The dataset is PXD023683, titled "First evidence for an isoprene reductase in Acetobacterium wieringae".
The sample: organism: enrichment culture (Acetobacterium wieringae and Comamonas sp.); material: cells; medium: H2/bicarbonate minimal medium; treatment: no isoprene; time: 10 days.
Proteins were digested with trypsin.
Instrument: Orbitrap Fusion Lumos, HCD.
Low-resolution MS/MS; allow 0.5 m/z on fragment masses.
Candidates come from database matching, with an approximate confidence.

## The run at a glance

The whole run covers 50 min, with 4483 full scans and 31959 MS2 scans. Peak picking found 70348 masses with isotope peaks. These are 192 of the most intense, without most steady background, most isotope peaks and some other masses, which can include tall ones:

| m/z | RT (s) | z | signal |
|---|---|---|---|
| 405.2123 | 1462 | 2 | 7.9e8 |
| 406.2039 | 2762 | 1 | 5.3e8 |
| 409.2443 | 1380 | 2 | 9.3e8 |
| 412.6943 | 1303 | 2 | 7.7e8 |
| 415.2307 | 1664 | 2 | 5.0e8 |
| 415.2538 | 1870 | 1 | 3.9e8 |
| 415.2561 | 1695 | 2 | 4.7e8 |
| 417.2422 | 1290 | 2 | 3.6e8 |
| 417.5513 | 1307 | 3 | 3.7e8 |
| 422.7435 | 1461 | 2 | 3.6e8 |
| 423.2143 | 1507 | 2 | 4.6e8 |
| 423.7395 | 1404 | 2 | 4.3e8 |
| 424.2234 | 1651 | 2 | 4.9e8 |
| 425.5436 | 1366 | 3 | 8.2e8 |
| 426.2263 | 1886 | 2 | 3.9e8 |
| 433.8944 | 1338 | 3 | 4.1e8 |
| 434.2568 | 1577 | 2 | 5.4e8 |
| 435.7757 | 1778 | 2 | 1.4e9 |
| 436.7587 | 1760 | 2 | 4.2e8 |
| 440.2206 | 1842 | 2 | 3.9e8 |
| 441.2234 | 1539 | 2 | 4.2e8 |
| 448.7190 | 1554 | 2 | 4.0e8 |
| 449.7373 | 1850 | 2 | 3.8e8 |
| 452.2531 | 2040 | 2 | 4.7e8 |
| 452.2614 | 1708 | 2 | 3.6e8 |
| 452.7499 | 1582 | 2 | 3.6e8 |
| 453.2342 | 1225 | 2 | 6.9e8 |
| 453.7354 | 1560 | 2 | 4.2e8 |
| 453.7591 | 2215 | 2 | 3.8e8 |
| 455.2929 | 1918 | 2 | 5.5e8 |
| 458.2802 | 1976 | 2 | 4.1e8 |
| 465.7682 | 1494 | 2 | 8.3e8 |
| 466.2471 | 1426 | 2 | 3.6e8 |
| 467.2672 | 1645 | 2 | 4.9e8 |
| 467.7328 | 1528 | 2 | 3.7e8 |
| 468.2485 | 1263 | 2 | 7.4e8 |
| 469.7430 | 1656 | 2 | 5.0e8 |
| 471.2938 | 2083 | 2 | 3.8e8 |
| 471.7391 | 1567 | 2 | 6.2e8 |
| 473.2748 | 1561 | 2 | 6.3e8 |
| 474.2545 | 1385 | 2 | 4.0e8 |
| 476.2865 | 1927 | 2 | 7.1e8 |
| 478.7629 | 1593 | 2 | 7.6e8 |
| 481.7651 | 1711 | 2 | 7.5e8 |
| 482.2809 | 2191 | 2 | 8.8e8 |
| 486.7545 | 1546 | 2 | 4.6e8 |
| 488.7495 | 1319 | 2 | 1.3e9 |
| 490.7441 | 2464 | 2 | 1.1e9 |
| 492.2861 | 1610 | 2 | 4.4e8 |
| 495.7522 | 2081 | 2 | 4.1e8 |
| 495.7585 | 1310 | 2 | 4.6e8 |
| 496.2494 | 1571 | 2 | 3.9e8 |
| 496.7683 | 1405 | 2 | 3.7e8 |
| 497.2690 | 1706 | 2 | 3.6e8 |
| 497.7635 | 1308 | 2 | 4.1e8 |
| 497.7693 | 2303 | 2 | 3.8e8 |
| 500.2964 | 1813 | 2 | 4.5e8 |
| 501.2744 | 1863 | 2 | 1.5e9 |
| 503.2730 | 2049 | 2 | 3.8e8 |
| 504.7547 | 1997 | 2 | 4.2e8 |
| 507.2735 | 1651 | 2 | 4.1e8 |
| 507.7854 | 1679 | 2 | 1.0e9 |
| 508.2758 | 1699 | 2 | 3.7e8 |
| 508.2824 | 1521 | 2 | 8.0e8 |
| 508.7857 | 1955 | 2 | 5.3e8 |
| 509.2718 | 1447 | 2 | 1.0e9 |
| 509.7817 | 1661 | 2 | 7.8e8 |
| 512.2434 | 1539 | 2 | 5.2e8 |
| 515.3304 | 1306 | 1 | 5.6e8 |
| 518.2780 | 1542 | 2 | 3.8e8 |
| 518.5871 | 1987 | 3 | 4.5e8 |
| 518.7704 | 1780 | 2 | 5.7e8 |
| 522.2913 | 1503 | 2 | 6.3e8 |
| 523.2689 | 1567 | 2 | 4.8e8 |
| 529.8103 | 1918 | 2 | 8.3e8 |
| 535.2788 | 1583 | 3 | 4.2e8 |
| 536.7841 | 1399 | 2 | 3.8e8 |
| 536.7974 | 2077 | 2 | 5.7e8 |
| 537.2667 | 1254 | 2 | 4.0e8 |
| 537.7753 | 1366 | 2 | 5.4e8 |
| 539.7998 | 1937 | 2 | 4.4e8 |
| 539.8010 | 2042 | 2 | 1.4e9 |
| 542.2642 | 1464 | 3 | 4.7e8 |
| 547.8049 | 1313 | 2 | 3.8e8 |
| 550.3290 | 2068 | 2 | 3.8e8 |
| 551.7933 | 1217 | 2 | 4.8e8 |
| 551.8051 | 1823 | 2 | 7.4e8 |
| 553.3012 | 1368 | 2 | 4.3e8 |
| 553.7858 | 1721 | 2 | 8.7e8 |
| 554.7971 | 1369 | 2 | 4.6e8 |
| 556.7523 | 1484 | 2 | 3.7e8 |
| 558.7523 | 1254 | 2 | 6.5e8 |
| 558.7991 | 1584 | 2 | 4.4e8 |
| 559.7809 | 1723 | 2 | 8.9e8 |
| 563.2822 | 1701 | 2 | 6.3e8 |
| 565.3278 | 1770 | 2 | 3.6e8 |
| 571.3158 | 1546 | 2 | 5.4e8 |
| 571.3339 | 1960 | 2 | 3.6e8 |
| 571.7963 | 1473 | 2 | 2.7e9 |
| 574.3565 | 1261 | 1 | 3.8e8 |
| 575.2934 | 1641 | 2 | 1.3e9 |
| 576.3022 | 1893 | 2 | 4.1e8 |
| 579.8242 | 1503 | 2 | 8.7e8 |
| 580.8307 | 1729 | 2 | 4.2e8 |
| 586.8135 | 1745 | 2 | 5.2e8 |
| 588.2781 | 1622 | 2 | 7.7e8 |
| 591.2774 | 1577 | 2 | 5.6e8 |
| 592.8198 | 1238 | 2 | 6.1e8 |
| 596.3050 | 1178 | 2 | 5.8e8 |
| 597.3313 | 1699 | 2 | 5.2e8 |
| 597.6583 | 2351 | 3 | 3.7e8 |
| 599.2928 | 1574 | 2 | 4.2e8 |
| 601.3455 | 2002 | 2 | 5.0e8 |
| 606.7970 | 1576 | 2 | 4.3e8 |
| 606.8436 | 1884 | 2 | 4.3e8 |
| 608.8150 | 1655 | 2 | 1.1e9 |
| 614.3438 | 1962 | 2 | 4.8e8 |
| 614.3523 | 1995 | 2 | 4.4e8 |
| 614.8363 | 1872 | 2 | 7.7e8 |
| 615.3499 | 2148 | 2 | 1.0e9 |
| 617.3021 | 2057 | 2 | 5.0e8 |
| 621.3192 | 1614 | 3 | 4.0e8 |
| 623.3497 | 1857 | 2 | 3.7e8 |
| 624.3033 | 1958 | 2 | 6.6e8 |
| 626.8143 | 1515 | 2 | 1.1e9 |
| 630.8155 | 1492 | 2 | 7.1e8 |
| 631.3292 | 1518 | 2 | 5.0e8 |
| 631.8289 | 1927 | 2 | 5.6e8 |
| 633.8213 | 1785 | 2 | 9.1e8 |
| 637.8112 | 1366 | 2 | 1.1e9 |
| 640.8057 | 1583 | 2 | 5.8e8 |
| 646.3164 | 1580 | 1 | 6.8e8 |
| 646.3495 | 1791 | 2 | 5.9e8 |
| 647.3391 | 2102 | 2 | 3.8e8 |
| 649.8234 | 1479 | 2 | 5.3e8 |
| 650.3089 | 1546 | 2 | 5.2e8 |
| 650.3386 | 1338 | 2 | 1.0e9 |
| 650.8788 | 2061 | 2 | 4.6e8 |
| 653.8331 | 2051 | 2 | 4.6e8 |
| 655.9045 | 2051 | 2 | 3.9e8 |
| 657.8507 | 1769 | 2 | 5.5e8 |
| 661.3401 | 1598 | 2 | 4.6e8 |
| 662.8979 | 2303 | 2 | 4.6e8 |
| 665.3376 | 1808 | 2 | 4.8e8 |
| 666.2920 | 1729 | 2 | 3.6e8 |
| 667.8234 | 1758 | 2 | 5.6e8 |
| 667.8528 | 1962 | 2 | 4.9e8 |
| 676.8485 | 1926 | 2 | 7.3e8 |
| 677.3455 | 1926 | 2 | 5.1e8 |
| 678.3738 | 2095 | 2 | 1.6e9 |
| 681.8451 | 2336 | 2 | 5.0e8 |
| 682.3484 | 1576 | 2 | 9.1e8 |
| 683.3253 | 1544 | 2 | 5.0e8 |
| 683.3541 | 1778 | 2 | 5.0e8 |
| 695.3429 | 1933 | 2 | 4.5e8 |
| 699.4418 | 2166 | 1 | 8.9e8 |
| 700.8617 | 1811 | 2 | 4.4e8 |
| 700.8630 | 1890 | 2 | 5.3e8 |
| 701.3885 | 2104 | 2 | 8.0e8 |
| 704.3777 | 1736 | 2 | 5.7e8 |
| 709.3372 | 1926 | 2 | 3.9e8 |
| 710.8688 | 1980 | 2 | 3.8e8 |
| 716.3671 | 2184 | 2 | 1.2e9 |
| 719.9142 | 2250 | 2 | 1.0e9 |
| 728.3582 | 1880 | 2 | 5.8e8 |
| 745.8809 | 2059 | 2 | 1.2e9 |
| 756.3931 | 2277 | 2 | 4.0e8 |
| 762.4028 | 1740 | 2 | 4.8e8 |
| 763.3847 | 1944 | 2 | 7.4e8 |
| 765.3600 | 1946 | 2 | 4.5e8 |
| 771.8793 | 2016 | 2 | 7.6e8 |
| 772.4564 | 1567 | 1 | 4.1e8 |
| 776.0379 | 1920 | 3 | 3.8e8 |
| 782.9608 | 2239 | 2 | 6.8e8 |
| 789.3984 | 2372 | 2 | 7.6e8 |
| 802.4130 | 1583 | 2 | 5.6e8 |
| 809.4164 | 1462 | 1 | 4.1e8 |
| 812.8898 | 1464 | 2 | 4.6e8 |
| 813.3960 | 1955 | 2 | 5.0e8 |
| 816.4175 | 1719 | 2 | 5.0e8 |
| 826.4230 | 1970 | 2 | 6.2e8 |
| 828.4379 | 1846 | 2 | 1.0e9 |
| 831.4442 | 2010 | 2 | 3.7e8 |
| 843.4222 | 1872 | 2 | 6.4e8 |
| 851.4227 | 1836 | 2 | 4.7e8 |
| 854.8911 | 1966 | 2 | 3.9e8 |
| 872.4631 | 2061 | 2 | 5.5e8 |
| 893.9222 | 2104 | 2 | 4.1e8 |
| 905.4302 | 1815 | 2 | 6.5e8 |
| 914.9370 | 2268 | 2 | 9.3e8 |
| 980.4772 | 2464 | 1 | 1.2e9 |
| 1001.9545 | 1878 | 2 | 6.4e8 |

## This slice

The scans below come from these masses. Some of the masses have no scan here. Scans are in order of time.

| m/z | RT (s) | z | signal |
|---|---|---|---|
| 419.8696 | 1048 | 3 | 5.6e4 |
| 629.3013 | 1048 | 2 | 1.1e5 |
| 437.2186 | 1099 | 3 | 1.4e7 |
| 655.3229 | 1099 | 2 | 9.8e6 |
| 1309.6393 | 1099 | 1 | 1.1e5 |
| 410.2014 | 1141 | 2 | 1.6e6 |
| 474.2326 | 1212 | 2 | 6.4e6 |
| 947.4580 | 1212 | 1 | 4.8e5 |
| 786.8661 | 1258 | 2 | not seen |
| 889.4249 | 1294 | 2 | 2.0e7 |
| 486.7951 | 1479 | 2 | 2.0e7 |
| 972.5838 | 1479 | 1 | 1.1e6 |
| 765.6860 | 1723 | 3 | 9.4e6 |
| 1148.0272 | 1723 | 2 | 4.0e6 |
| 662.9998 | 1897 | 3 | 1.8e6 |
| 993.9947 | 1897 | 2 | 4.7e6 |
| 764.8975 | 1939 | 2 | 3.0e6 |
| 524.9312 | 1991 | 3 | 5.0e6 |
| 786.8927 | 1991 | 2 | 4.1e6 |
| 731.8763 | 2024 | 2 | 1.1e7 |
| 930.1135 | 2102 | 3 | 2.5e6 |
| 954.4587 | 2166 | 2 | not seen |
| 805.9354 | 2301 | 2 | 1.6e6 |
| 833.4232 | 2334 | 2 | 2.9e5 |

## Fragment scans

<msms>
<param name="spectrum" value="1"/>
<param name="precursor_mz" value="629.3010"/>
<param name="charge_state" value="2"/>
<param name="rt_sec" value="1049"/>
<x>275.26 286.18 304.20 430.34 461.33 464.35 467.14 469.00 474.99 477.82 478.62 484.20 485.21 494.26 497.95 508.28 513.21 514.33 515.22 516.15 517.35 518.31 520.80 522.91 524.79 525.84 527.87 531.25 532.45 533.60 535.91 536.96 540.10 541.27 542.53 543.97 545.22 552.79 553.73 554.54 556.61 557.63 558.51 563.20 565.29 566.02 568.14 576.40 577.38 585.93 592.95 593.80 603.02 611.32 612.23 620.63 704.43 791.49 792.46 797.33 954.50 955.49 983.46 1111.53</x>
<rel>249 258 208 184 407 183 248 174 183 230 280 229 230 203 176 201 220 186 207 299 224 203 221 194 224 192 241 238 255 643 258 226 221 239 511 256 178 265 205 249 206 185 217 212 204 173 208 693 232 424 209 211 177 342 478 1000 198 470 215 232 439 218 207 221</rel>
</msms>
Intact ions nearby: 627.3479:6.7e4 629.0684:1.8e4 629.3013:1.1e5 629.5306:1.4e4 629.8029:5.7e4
Matched peaks: 275.26 (y(2)), 286.18 (b(3)-H2O), 304.20 (b(3)), 461.33 (y(4)), 467.14 (b(4)), 477.82 (y(8)++), 542.53 (y(9)++), 576.40 (y(5)), 577.38 (y(5) isotope), 585.93 (y(10)++), 620.63 (p-H2O++), 704.43 (y(6)), 791.49 (y(7)), 792.46 (y(7) isotope), 797.33 (b(7)), 954.50 (y(8)), 955.49 (y(8) isotope), 983.46 (b(9)), 1111.53 (b(10))
Sequence: SSEYSKN(deam)GEKK
How sure: very high, 99%
Alternatives: nothing close

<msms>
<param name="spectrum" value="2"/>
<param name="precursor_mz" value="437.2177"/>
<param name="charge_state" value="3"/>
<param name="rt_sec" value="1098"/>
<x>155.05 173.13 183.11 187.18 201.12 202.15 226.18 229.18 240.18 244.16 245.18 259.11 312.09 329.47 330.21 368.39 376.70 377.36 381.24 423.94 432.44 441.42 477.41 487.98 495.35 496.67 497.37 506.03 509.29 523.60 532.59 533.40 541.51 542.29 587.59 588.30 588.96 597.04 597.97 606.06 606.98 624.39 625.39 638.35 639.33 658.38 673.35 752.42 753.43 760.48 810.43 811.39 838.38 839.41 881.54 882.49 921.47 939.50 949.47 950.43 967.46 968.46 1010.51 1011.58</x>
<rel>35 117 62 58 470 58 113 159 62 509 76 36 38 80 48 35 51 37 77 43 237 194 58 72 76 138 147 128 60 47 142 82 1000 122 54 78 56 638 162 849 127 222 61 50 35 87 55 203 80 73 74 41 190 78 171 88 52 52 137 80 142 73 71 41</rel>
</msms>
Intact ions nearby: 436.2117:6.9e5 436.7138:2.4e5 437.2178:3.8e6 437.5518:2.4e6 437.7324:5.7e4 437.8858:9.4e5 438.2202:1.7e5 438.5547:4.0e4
Matched peaks: 201.12 (a(2)), 226.18 (y(2)-H2O), 229.18 (b(2)), 244.16 (y(2)), 376.70 (y(6)++), 381.24 (y(3)), 432.44 (y(7)-H2O++), 441.42 (y(7)++), 495.35 (y(4)), 506.03 (y(8)++), 541.51 (y(9)++), 597.04 (y(10)-H2O++), 606.06 (y(10)++), 624.39 (y(5)), 625.39 (y(5) isotope), 752.42 (y(6)), 753.43 (y(6) isotope), 881.54 (y(7)), 882.49 (y(7) isotope), 1010.51 (y(8)), 1011.58 (y(8) isotope)
Sequence: VEAEEKENHPK
How sure: very high, 99%
Alternatives: nothing close

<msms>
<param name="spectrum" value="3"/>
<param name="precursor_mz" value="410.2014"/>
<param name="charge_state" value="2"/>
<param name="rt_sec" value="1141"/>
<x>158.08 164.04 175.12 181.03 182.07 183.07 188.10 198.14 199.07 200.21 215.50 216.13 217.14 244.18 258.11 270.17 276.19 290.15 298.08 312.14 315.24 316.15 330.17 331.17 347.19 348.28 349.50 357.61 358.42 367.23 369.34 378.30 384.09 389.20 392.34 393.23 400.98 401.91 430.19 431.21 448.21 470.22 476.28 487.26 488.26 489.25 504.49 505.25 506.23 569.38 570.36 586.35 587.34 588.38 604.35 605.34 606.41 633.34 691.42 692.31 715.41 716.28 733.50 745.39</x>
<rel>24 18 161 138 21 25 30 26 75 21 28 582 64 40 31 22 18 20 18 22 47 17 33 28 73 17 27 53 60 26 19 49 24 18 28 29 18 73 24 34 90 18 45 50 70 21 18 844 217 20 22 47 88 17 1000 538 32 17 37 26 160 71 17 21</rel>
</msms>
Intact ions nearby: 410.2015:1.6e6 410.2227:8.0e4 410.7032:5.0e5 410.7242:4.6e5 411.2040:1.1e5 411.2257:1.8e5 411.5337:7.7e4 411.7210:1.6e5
Matched peaks: 158.08 (y(1)-NH3), 175.12 (y(1)), 188.10 (a(2)), 198.14 (b(2)-H2O), 199.07 (b(2)-NH3), 216.13 (b(2)), 290.15 (y(2)), 315.24 (b(3)), 330.17 (y(3)-NH3), 347.19 (y(3)), 430.19 (y(4)-H2O), 431.21 (y(4)-NH3), 448.21 (y(4)), 487.26 (y(5)-H2O), 488.26 (y(5)-NH3), 489.25 (y(5)-NH3 isotope), 505.25 (y(5)), 506.23 (y(5) isotope), 586.35 (y(6)-H2O), 587.34 (y(6)-NH3), 588.38 (y(6)-NH3 isotope), 604.35 (y(6)), 715.41 (y(7)-NH3), 716.28 (y(7)-NH3 isotope)
Sequence: SQVGTGDR
How sure: very high, 99%
Alternatives: nothing close

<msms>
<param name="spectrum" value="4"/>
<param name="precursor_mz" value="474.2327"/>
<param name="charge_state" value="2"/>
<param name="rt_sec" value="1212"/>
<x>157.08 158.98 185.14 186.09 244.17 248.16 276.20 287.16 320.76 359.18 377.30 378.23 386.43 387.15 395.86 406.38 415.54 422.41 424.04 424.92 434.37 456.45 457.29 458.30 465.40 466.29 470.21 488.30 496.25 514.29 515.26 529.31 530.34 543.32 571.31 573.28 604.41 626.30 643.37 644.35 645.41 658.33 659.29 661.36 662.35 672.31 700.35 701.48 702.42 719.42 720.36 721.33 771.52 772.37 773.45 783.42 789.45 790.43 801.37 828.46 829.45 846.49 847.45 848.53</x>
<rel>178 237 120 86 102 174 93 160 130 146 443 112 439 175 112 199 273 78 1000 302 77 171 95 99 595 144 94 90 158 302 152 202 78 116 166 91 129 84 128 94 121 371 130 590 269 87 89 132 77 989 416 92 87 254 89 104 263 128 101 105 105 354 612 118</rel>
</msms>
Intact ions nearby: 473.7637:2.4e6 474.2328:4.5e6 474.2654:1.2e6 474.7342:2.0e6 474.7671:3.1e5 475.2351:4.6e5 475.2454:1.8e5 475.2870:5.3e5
Matched peaks: 158.98 (b(2)), 276.20 (y(2)), 287.16 (b(3)), 359.18 (y(3)-H2O), 377.30 (y(3)), 378.23 (y(3) isotope), 424.04 (y(7)++), 434.37 (b(4)), 465.40 (p-H2O++), 496.25 (y(4)-H2O), 514.29 (y(4)), 571.31 (b(5)), 643.37 (y(5)-H2O), 661.36 (y(5)), 662.35 (y(5) isotope), 672.31 (b(6)), 772.37 (y(6)-NH3), 773.45 (y(6)-NH3 isotope), 783.42 (b(7)-H2O), 789.45 (y(6)), 790.43 (y(6) isotope), 801.37 (b(7)), 828.46 (y(7)-H2O), 829.45 (y(7)-NH3), 846.49 (y(7))
Sequence: TGQFHTEK
How sure: very high, 99%
Alternatives: nothing close

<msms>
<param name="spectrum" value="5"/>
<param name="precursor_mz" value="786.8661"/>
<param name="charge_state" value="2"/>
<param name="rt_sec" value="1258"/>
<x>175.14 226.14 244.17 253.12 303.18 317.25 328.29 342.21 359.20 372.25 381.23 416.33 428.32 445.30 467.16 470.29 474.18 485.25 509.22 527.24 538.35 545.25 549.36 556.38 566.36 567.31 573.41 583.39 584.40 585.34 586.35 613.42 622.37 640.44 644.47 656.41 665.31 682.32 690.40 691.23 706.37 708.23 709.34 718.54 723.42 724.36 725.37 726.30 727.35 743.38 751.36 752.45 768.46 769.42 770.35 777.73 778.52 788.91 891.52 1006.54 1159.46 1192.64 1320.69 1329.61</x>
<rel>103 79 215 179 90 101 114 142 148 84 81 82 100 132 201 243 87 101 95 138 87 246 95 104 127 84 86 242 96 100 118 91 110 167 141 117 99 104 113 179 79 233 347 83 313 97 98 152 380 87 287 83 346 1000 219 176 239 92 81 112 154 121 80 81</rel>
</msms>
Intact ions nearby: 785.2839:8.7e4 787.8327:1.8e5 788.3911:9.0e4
Matched peaks: 226.14 (y(2)-H2O), 244.17 (y(2)), 253.12 (b(2)), 372.25 (y(3)), 381.23 (b(3)), 470.29 (y(4)-NH3), 549.36 (b(4)-H2O), 556.38 (y(5)-H2O), 665.31 (b(5)-NH3), 682.32 (b(5)), 709.34 (y(12)-H2O++), 718.54 (y(12)++), 777.73 (p-H2O++), 891.52 (y(8)), 1006.54 (y(9)), 1192.64 (y(10)), 1320.69 (y(11)), 1329.61 (b(11))
Sequence: HDKWN(deam)TDTSDKPK
How sure: very high, 99%
Alternatives: nothing close

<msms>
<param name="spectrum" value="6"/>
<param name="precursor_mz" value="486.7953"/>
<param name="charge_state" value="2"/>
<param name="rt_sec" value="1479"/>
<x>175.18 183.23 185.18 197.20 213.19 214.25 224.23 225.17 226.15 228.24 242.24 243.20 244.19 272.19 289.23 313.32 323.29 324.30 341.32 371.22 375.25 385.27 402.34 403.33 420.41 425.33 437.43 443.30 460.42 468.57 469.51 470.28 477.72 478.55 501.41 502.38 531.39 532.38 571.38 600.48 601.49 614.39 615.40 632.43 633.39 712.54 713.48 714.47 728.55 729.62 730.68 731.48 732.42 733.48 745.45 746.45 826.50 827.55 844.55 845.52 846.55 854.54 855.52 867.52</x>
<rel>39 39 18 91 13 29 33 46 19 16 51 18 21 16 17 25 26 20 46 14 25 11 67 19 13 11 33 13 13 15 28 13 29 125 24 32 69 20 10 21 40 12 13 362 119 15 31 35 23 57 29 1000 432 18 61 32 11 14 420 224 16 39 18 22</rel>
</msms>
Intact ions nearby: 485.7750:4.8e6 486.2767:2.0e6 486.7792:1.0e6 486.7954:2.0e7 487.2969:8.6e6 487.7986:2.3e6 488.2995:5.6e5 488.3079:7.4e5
Matched peaks: 175.18 (y(1)), 214.25 (a(2)), 224.23 (b(2)-H2O), 225.17 (b(2)-NH3), 242.24 (b(2)), 313.32 (a(3)), 323.29 (b(3)-H2O), 341.32 (b(3)), 402.34 (y(3)), 403.33 (y(3) isotope), 531.39 (y(4)), 532.38 (y(4) isotope), 632.43 (y(5)), 633.39 (y(5) isotope), 713.48 (y(6)-H2O), 714.47 (y(6)-NH3), 731.48 (y(6)), 732.42 (y(6) isotope), 844.55 (y(7)), 845.52 (y(7) isotope)
Sequence: KIVTELNR
How sure: very high, 99%
Alternatives: nothing close

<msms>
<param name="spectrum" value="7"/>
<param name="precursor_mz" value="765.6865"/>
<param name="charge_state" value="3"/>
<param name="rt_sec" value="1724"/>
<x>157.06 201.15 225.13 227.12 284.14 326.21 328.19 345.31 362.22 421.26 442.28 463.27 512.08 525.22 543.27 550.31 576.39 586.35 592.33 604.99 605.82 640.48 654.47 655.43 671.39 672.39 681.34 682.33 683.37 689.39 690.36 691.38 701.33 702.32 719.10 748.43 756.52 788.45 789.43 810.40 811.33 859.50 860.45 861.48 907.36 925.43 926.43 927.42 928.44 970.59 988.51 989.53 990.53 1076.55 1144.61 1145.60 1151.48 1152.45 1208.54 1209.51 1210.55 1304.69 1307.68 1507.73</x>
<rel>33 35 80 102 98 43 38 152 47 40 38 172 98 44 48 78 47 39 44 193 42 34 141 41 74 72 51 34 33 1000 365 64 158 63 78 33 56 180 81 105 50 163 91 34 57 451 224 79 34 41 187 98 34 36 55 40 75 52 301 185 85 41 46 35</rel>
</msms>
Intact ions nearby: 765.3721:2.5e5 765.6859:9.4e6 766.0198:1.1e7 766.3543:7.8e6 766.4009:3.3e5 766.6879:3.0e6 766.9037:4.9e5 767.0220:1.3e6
Matched peaks: 225.13 (b(2)), 345.31 (y(6)++ or y(3)-NH3), 362.22 (y(3)), 421.26 (b(4)), 463.27 (y(4)), 512.08 (b(9)++), 550.31 (b(5)), 576.39 (b(10)++), 592.33 (y(5)), 604.99 (b(11)++), 654.47 (b(12)++), 671.39 (y(6)-H2O), 681.34 (b(6)), 689.39 (y(6)), 690.36 (y(6) isotope), 719.10 (b(13)++), 788.45 (y(7)), 789.43 (y(7) isotope), 810.40 (b(7)), 811.33 (b(7) isotope), 859.50 (y(8)), 860.45 (y(8) isotope), 907.36 (b(8)-H2O), 925.43 (b(8)), 926.43 (b(8) isotope), 970.59 (y(9)-H2O), 988.51 (y(9)), 989.53 (y(9) isotope), 1144.61 (y(11)), 1145.60 (y(11) isotope), 1151.48 (b(10)), 1152.45 (b(10) isotope), 1208.54 (b(11)), 1209.51 (b(11) isotope), 1307.68 (b(12)), 1507.73 (b(14))
Sequence: SHPVEMEDPEGVEAVPETNTK
How sure: very high, 99%
Alternatives: nothing close

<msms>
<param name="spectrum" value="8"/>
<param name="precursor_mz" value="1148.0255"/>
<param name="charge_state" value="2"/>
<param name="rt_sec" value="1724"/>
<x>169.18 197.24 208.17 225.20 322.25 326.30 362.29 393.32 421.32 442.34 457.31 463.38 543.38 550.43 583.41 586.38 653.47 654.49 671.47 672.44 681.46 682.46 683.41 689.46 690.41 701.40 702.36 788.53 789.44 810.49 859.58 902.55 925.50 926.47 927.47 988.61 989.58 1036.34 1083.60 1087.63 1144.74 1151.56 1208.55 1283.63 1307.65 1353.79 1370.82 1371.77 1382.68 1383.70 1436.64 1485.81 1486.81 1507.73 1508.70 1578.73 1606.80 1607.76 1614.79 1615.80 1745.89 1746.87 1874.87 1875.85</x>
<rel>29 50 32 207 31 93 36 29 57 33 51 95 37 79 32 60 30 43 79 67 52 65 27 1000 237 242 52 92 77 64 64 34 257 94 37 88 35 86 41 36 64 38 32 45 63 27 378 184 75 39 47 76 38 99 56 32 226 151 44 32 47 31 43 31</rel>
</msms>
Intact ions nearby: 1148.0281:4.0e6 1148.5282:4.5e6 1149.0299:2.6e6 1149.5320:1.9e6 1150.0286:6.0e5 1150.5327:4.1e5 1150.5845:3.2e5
Same neutral mass as scan 7, in a different charge state and at about the same time. Recurring here: that scan's b(14), y(3), y(4), y(6), y(7), y(8), y(9) and y(11).
Matched peaks: 197.24 (a(2)), 208.17 (b(2)-NH3), 225.20 (b(2)), 322.25 (b(3)), 362.29 (y(3)), 393.32 (a(4)), 421.32 (b(4)), 463.38 (y(4)), 550.43 (b(5)), 653.47 (a(6)), 671.47 (y(6)-H2O), 681.46 (b(6)), 689.46 (y(6)), 690.41 (y(6) isotope), 788.53 (y(7)), 810.49 (b(7)), 859.58 (y(8)), 925.50 (b(8)), 926.47 (b(8) isotope), 988.61 (y(9)), 989.58 (y(9) isotope), 1036.34 (y(19)++), 1087.63 (y(10)), 1144.74 (y(11)), 1151.56 (b(10)), 1208.55 (b(11)), 1307.65 (b(12)), 1353.79 (y(13)-NH3), 1370.82 (y(13)), 1371.77 (y(13) isotope), 1436.64 (b(13)), 1485.81 (y(14)), 1486.81 (y(14) isotope), 1507.73 (b(14)), 1508.70 (b(14) isotope), 1578.73 (a(15)), 1606.80 (b(15)), 1607.76 (b(15) isotope), 1614.79 (y(15)), 1615.80 (y(15) isotope), 1745.89 (y(16)), 1746.87 (y(16) isotope), 1874.87 (y(17)), 1875.85 (y(17) isotope)
Sequence: SHPVEMEDPEGVEAVPETNTK
How sure: very high, 99%
Alternatives: nothing close

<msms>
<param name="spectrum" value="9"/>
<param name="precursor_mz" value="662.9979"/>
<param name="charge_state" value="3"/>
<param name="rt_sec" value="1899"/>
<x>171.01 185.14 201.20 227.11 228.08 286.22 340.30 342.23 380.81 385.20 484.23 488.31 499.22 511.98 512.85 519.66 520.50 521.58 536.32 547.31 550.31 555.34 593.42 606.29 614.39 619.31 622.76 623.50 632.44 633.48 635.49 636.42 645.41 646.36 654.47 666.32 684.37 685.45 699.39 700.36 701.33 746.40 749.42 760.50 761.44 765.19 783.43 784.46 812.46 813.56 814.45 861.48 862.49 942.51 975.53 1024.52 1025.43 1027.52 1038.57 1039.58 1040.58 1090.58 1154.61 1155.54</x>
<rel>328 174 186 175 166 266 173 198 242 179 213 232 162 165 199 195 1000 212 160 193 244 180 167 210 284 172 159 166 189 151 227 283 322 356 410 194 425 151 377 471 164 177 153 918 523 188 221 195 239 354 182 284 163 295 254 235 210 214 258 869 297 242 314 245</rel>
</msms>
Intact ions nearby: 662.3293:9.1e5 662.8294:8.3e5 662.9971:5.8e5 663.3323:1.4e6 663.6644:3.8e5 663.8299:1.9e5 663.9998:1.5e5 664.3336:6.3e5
Matched peaks: 185.14 (b(2)), 380.81 (y(7)++), 385.20 (b(4)), 484.23 (b(5)), 550.31 (y(5)), 614.39 (b(12)++), 646.36 (y(6)-NH3), 666.32 (b(7)-H2O), 684.37 (b(7)), 685.45 (b(7) isotope), 760.50 (y(7)), 761.44 (y(7) isotope), 783.43 (b(8)), 861.48 (y(8)), 862.49 (y(8) isotope)
Sequence: SPAEVEAVQNTTPLSGMQK
How sure: very high, 99%
Alternatives: nothing close

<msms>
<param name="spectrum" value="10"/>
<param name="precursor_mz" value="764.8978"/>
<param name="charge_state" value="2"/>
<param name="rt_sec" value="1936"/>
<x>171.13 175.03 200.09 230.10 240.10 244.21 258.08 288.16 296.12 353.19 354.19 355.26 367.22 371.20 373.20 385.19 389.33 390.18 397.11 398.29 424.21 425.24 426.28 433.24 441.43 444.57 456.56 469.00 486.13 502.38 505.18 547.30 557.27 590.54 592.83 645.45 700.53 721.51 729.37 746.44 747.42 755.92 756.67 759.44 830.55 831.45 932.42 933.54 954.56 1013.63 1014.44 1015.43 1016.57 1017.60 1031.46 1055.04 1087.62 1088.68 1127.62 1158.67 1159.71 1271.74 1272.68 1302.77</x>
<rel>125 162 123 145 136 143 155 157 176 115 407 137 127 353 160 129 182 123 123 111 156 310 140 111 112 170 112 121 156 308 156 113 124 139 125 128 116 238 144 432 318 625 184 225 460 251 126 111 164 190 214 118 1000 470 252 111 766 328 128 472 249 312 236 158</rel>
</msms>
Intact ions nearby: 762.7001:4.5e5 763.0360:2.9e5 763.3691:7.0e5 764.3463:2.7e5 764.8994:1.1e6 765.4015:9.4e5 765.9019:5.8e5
Matched peaks: 175.03 (y(1)), 230.10 (a(2)), 240.10 (b(2)-H2O), 258.08 (b(2)), 288.16 (y(2)), 353.19 (b(3)-H2O), 354.19 (b(3)-NH3), 355.26 (b(3)-NH3 isotope), 371.20 (b(3)), 389.33 (y(3)), 424.21 (b(4)-H2O), 425.24 (b(4)-NH3), 755.92 (p-H2O++), 759.44 (y(6)), 830.55 (y(7)), 831.45 (y(7) isotope), 1016.57 (y(9)), 1017.60 (y(9) isotope), 1087.62 (y(10)), 1088.68 (y(10) isotope), 1158.67 (y(11)), 1159.71 (y(11) isotope), 1271.74 (y(12)), 1272.68 (y(12) isotope)
Sequence: QELAAGEAQLETLR
How sure: high, 90%
Alternatives: nothing close

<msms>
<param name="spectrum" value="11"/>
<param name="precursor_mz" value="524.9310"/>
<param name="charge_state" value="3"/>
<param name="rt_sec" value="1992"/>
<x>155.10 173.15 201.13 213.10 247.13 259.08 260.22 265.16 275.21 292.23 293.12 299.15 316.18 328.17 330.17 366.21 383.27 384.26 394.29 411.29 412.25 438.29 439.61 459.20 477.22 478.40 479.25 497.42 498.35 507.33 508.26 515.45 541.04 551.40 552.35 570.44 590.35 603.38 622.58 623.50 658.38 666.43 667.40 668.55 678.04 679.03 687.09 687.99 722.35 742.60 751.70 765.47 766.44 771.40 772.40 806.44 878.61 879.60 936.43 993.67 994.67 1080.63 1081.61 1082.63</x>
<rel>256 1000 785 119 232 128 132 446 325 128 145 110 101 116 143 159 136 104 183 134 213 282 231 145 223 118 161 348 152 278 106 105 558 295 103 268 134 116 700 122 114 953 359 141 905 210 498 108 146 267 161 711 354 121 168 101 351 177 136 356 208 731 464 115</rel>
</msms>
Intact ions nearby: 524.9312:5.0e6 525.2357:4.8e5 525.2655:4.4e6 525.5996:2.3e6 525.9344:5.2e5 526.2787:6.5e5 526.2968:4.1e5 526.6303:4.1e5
Matched peaks: 173.15 (a(2)), 201.13 (b(2)), 275.21 (y(2)), 330.17 (b(3)), 383.27 (y(6)++), 438.29 (y(3)), 497.42 (y(8)++), 541.04 (y(9)++), 551.40 (y(4)), 552.35 (y(4) isotope), 622.58 (y(10)++), 666.43 (y(5)), 667.40 (y(5) isotope), 687.09 (y(11)++), 742.60 (y(12)-H2O++), 751.70 (y(12)++), 765.47 (y(6)), 766.44 (y(6) isotope), 878.61 (y(7)), 879.60 (y(7) isotope), 993.67 (y(8)), 994.67 (y(8) isotope), 1080.63 (y(9)), 1081.61 (y(9) isotope)
Sequence: AEEYSDLVDLYKK
How sure: very high, 99%
Alternatives: nothing close

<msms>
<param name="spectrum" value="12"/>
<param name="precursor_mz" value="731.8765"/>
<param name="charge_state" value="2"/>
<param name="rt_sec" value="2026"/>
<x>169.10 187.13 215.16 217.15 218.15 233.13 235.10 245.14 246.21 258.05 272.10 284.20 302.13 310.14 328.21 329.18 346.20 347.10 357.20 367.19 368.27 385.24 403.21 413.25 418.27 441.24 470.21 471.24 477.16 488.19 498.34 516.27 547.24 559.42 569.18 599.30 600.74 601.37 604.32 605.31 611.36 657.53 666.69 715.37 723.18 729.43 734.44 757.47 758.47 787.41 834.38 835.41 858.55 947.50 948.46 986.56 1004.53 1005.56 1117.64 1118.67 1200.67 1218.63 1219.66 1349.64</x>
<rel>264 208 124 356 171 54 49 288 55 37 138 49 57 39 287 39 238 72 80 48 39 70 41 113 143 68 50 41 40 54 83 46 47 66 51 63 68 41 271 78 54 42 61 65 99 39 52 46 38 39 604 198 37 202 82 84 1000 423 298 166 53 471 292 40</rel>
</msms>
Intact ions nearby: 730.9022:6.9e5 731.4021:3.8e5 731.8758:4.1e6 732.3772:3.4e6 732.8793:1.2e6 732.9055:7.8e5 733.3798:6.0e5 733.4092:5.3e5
Matched peaks: 217.15 (a(2)), 218.15 (y(2)), 245.14 (b(2)), 328.21 (b(3)-H2O), 346.20 (b(3)), 367.19 (y(7)++), 418.27 (y(4)), 441.24 (b(4)-H2O), 498.34 (b(5)-H2O), 516.27 (b(5)), 547.24 (y(5)), 559.42 (y(11)++), 601.37 (a(6)), 604.32 (y(6)), 605.31 (y(6) isotope), 611.36 (b(6)-H2O), 715.37 (y(7)-H2O), 723.18 (p-H2O++), 834.38 (y(8)), 835.41 (y(8) isotope), 947.50 (y(9)), 948.46 (y(9) isotope), 986.56 (y(10)-H2O), 1004.53 (y(10)), 1005.56 (y(10) isotope), 1117.64 (y(11)), 1118.67 (y(11) isotope), 1200.67 (y(12)-H2O), 1218.63 (y(12)), 1219.66 (y(12) isotope), 1349.64 (y(13))
Sequence: LMTLGLTEGEAEAK
How sure: very high, 99%
Alternatives: nothing close

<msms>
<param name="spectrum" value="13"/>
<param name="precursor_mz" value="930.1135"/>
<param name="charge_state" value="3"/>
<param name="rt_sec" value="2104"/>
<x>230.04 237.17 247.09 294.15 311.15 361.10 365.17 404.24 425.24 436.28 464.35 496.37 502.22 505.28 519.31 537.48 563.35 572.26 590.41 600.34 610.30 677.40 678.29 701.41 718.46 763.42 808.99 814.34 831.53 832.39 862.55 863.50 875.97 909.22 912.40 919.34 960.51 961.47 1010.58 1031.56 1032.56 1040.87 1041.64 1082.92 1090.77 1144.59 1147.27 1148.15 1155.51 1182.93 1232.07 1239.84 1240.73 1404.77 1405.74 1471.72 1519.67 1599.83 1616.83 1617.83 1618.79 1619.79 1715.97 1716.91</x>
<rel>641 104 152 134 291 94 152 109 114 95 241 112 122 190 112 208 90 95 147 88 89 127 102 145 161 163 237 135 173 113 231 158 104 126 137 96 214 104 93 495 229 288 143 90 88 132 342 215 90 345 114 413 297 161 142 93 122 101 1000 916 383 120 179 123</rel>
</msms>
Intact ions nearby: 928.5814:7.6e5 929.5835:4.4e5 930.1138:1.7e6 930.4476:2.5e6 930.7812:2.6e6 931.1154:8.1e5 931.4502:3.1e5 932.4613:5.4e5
Matched peaks: 311.15 (b(2)), 404.24 (y(3)), 425.24 (b(3)), 496.37 (b(4)), 519.31 (y(4)), 537.48 (b(10)++), 590.41 (y(5)), 610.30 (b(5)), 701.41 (y(6)-NH3), 718.46 (y(6)), 763.42 (b(7)-NH3), 808.99 (y(14)++), 831.53 (y(7)), 832.39 (y(7) isotope), 960.51 (y(8)), 961.47 (y(8) isotope), 1031.56 (y(9)), 1032.56 (y(9) isotope), 1040.87 (y(19)++), 1144.59 (y(10) or a(11)), 1147.27 (y(21)++), 1155.51 (b(11)-NH3), 1182.93 (y(22)++), 1239.84 (y(23)++), 1404.77 (y(12)), 1405.74 (y(12) isotope), 1519.67 (y(13)), 1599.83 (y(14)-NH3), 1616.83 (y(14)), 1617.83 (y(14) isotope), 1715.97 (y(15)), 1716.91 (y(15) isotope)
Sequence: YM(ox)NANVAGVHVPDEMIAELQADKEK
How sure: very high, 99%
Alternatives: nothing close

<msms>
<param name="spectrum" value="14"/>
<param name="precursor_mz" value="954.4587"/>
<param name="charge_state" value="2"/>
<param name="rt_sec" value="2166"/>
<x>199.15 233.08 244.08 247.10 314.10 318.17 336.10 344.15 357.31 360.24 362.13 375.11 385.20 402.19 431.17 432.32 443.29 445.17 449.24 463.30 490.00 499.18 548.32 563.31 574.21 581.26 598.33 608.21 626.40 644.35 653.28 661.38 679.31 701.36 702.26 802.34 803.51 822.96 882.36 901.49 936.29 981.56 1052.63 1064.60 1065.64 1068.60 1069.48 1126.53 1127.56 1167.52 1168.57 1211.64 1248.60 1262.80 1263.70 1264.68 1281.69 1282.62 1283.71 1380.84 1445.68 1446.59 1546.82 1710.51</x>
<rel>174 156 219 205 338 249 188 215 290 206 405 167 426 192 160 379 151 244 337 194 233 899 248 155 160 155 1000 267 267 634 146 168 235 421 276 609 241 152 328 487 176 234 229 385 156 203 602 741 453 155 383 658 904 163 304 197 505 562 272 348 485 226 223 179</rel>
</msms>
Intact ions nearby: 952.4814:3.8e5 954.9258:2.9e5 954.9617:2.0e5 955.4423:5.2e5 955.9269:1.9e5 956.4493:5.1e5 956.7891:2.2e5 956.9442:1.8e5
Matched peaks: 199.15 (b(2)), 344.15 (b(3)-H2O), 357.31 (y(3)-H2O), 362.13 (b(3)), 375.11 (y(3)), 402.19 (y(8)++), 432.32 (y(4)), 445.17 (b(4)-H2O), 463.30 (b(4)), 598.33 (a(5)), 608.21 (b(5)-H2O), 626.40 (b(5)), 644.35 (y(6)), 679.31 (b(6)-H2O), 701.36 (y(7)), 802.34 (y(8)), 803.51 (y(8) isotope), 901.49 (y(9)), 1064.60 (y(10)), 1065.64 (y(10) isotope), 1211.64 (y(11)), 1282.62 (y(12)), 1283.71 (y(12) isotope), 1445.68 (y(13)), 1446.59 (y(13) isotope), 1546.82 (y(14))
Sequence: TPYTYAFYVTGPDGVEK
How sure: very high, 99%
Alternatives: nothing close

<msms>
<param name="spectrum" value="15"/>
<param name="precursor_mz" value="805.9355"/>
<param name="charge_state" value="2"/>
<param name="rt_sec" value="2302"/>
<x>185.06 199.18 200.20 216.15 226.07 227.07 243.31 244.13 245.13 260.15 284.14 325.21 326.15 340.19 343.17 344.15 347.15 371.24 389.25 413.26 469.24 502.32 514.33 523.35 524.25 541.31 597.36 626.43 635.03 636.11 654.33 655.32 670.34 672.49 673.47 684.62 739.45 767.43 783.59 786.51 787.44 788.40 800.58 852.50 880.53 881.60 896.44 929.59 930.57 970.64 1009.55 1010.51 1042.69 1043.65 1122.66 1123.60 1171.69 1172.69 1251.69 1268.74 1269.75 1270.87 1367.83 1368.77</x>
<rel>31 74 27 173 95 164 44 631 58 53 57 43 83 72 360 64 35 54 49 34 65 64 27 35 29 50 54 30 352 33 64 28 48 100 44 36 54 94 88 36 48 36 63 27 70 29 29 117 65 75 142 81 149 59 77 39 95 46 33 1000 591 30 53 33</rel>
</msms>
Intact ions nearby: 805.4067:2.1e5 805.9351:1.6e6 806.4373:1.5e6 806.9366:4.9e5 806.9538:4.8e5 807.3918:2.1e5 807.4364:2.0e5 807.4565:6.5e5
Matched peaks: 216.15 (a(2)), 226.07 (b(2)-H2O), 227.07 (b(2)-NH3), 244.13 (b(2)), 260.15 (y(2)), 325.21 (b(3)-H2O), 326.15 (b(3)-NH3), 343.17 (b(3)), 371.24 (y(3)-H2O), 389.25 (y(3)), 502.32 (y(4)), 541.31 (a(5)), 597.36 (y(5)-H2O), 635.03 (y(11)++), 654.33 (a(6)), 672.49 (y(6)), 673.47 (y(6) isotope), 684.62 (y(12)++), 800.58 (y(7)), 929.59 (y(8)), 930.57 (y(8) isotope), 1042.69 (y(9)), 1043.65 (y(9) isotope), 1171.69 (y(10)), 1172.69 (y(10) isotope), 1251.69 (y(11)-NH3), 1268.74 (y(11)), 1269.75 (y(11) isotope), 1367.83 (y(12)), 1368.77 (y(12) isotope)
Sequence: NEVPEIEQGLLEIK
How sure: very high, 99%
Alternatives: nothing close

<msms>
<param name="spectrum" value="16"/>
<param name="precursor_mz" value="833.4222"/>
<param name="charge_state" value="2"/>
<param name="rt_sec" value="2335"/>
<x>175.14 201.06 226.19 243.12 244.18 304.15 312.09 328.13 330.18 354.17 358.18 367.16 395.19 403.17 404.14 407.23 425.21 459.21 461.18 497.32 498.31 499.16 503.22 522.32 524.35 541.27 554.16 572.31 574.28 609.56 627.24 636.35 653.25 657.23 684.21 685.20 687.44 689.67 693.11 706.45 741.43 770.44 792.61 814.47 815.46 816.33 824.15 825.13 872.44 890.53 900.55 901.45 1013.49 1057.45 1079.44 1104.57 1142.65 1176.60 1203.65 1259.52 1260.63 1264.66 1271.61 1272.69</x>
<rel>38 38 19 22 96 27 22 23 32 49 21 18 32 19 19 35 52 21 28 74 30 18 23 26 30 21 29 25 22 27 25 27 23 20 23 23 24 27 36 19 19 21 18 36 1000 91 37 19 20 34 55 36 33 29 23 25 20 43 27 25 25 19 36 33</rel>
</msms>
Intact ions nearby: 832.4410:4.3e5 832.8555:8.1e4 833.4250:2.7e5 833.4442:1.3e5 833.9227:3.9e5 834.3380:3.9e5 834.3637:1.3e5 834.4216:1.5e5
Matched peaks: 226.19 (y(2)-H2O), 244.18 (y(2)), 395.19 (b(4)), 407.23 (y(3)), 522.32 (y(4)), 524.35 (b(5)), 653.25 (b(6)), 685.20 (y(5)), 900.55 (y(7)), 901.45 (y(7) isotope), 1013.49 (y(8)), 1142.65 (y(9)), 1259.52 (b(11)), 1260.63 (b(11) isotope), 1271.61 (y(10)), 1272.69 (y(10) isotope)
Sequence: (pyro)-QAVLEELSKYDYPK
How sure: very high, 99%
Alternatives: nothing close

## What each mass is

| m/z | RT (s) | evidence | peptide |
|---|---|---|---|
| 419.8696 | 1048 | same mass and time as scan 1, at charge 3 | SSEYSKN(deam)GEKK |
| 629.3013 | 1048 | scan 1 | SSEYSKN(deam)GEKK |
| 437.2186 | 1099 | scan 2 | VEAEEKENHPK |
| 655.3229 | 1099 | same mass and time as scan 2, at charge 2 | VEAEEKENHPK |
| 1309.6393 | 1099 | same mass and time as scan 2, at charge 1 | VEAEEKENHPK |
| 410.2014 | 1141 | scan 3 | SQVGTGDR |
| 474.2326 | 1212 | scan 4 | TGQFHTEK |
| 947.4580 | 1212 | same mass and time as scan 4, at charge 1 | TGQFHTEK |
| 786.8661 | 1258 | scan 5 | HDKWN(deam)TDTSDKPK |
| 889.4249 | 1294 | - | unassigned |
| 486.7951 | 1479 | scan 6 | KIVTELNR |
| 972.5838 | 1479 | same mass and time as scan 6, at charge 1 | KIVTELNR |
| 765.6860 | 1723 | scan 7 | SHPVEMEDPEGVEAVPETNTK |
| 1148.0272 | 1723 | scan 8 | SHPVEMEDPEGVEAVPETNTK |
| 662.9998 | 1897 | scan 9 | SPAEVEAVQNTTPLSGMQK |
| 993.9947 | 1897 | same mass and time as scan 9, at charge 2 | SPAEVEAVQNTTPLSGMQK |
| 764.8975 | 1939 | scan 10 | QELAAGEAQLETLR |
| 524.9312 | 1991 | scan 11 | AEEYSDLVDLYKK |
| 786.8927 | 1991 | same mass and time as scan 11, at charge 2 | AEEYSDLVDLYKK |
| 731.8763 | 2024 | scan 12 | LMTLGLTEGEAEAK |
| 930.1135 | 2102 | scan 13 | YM(ox)NANVAGVHVPDEMIAELQADKEK |
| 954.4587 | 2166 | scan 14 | TPYTYAFYVTGPDGVEK |
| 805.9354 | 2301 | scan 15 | NEVPEIEQGLLEIK |
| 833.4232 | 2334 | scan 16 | (pyro)-QAVLEELSKYDYPK |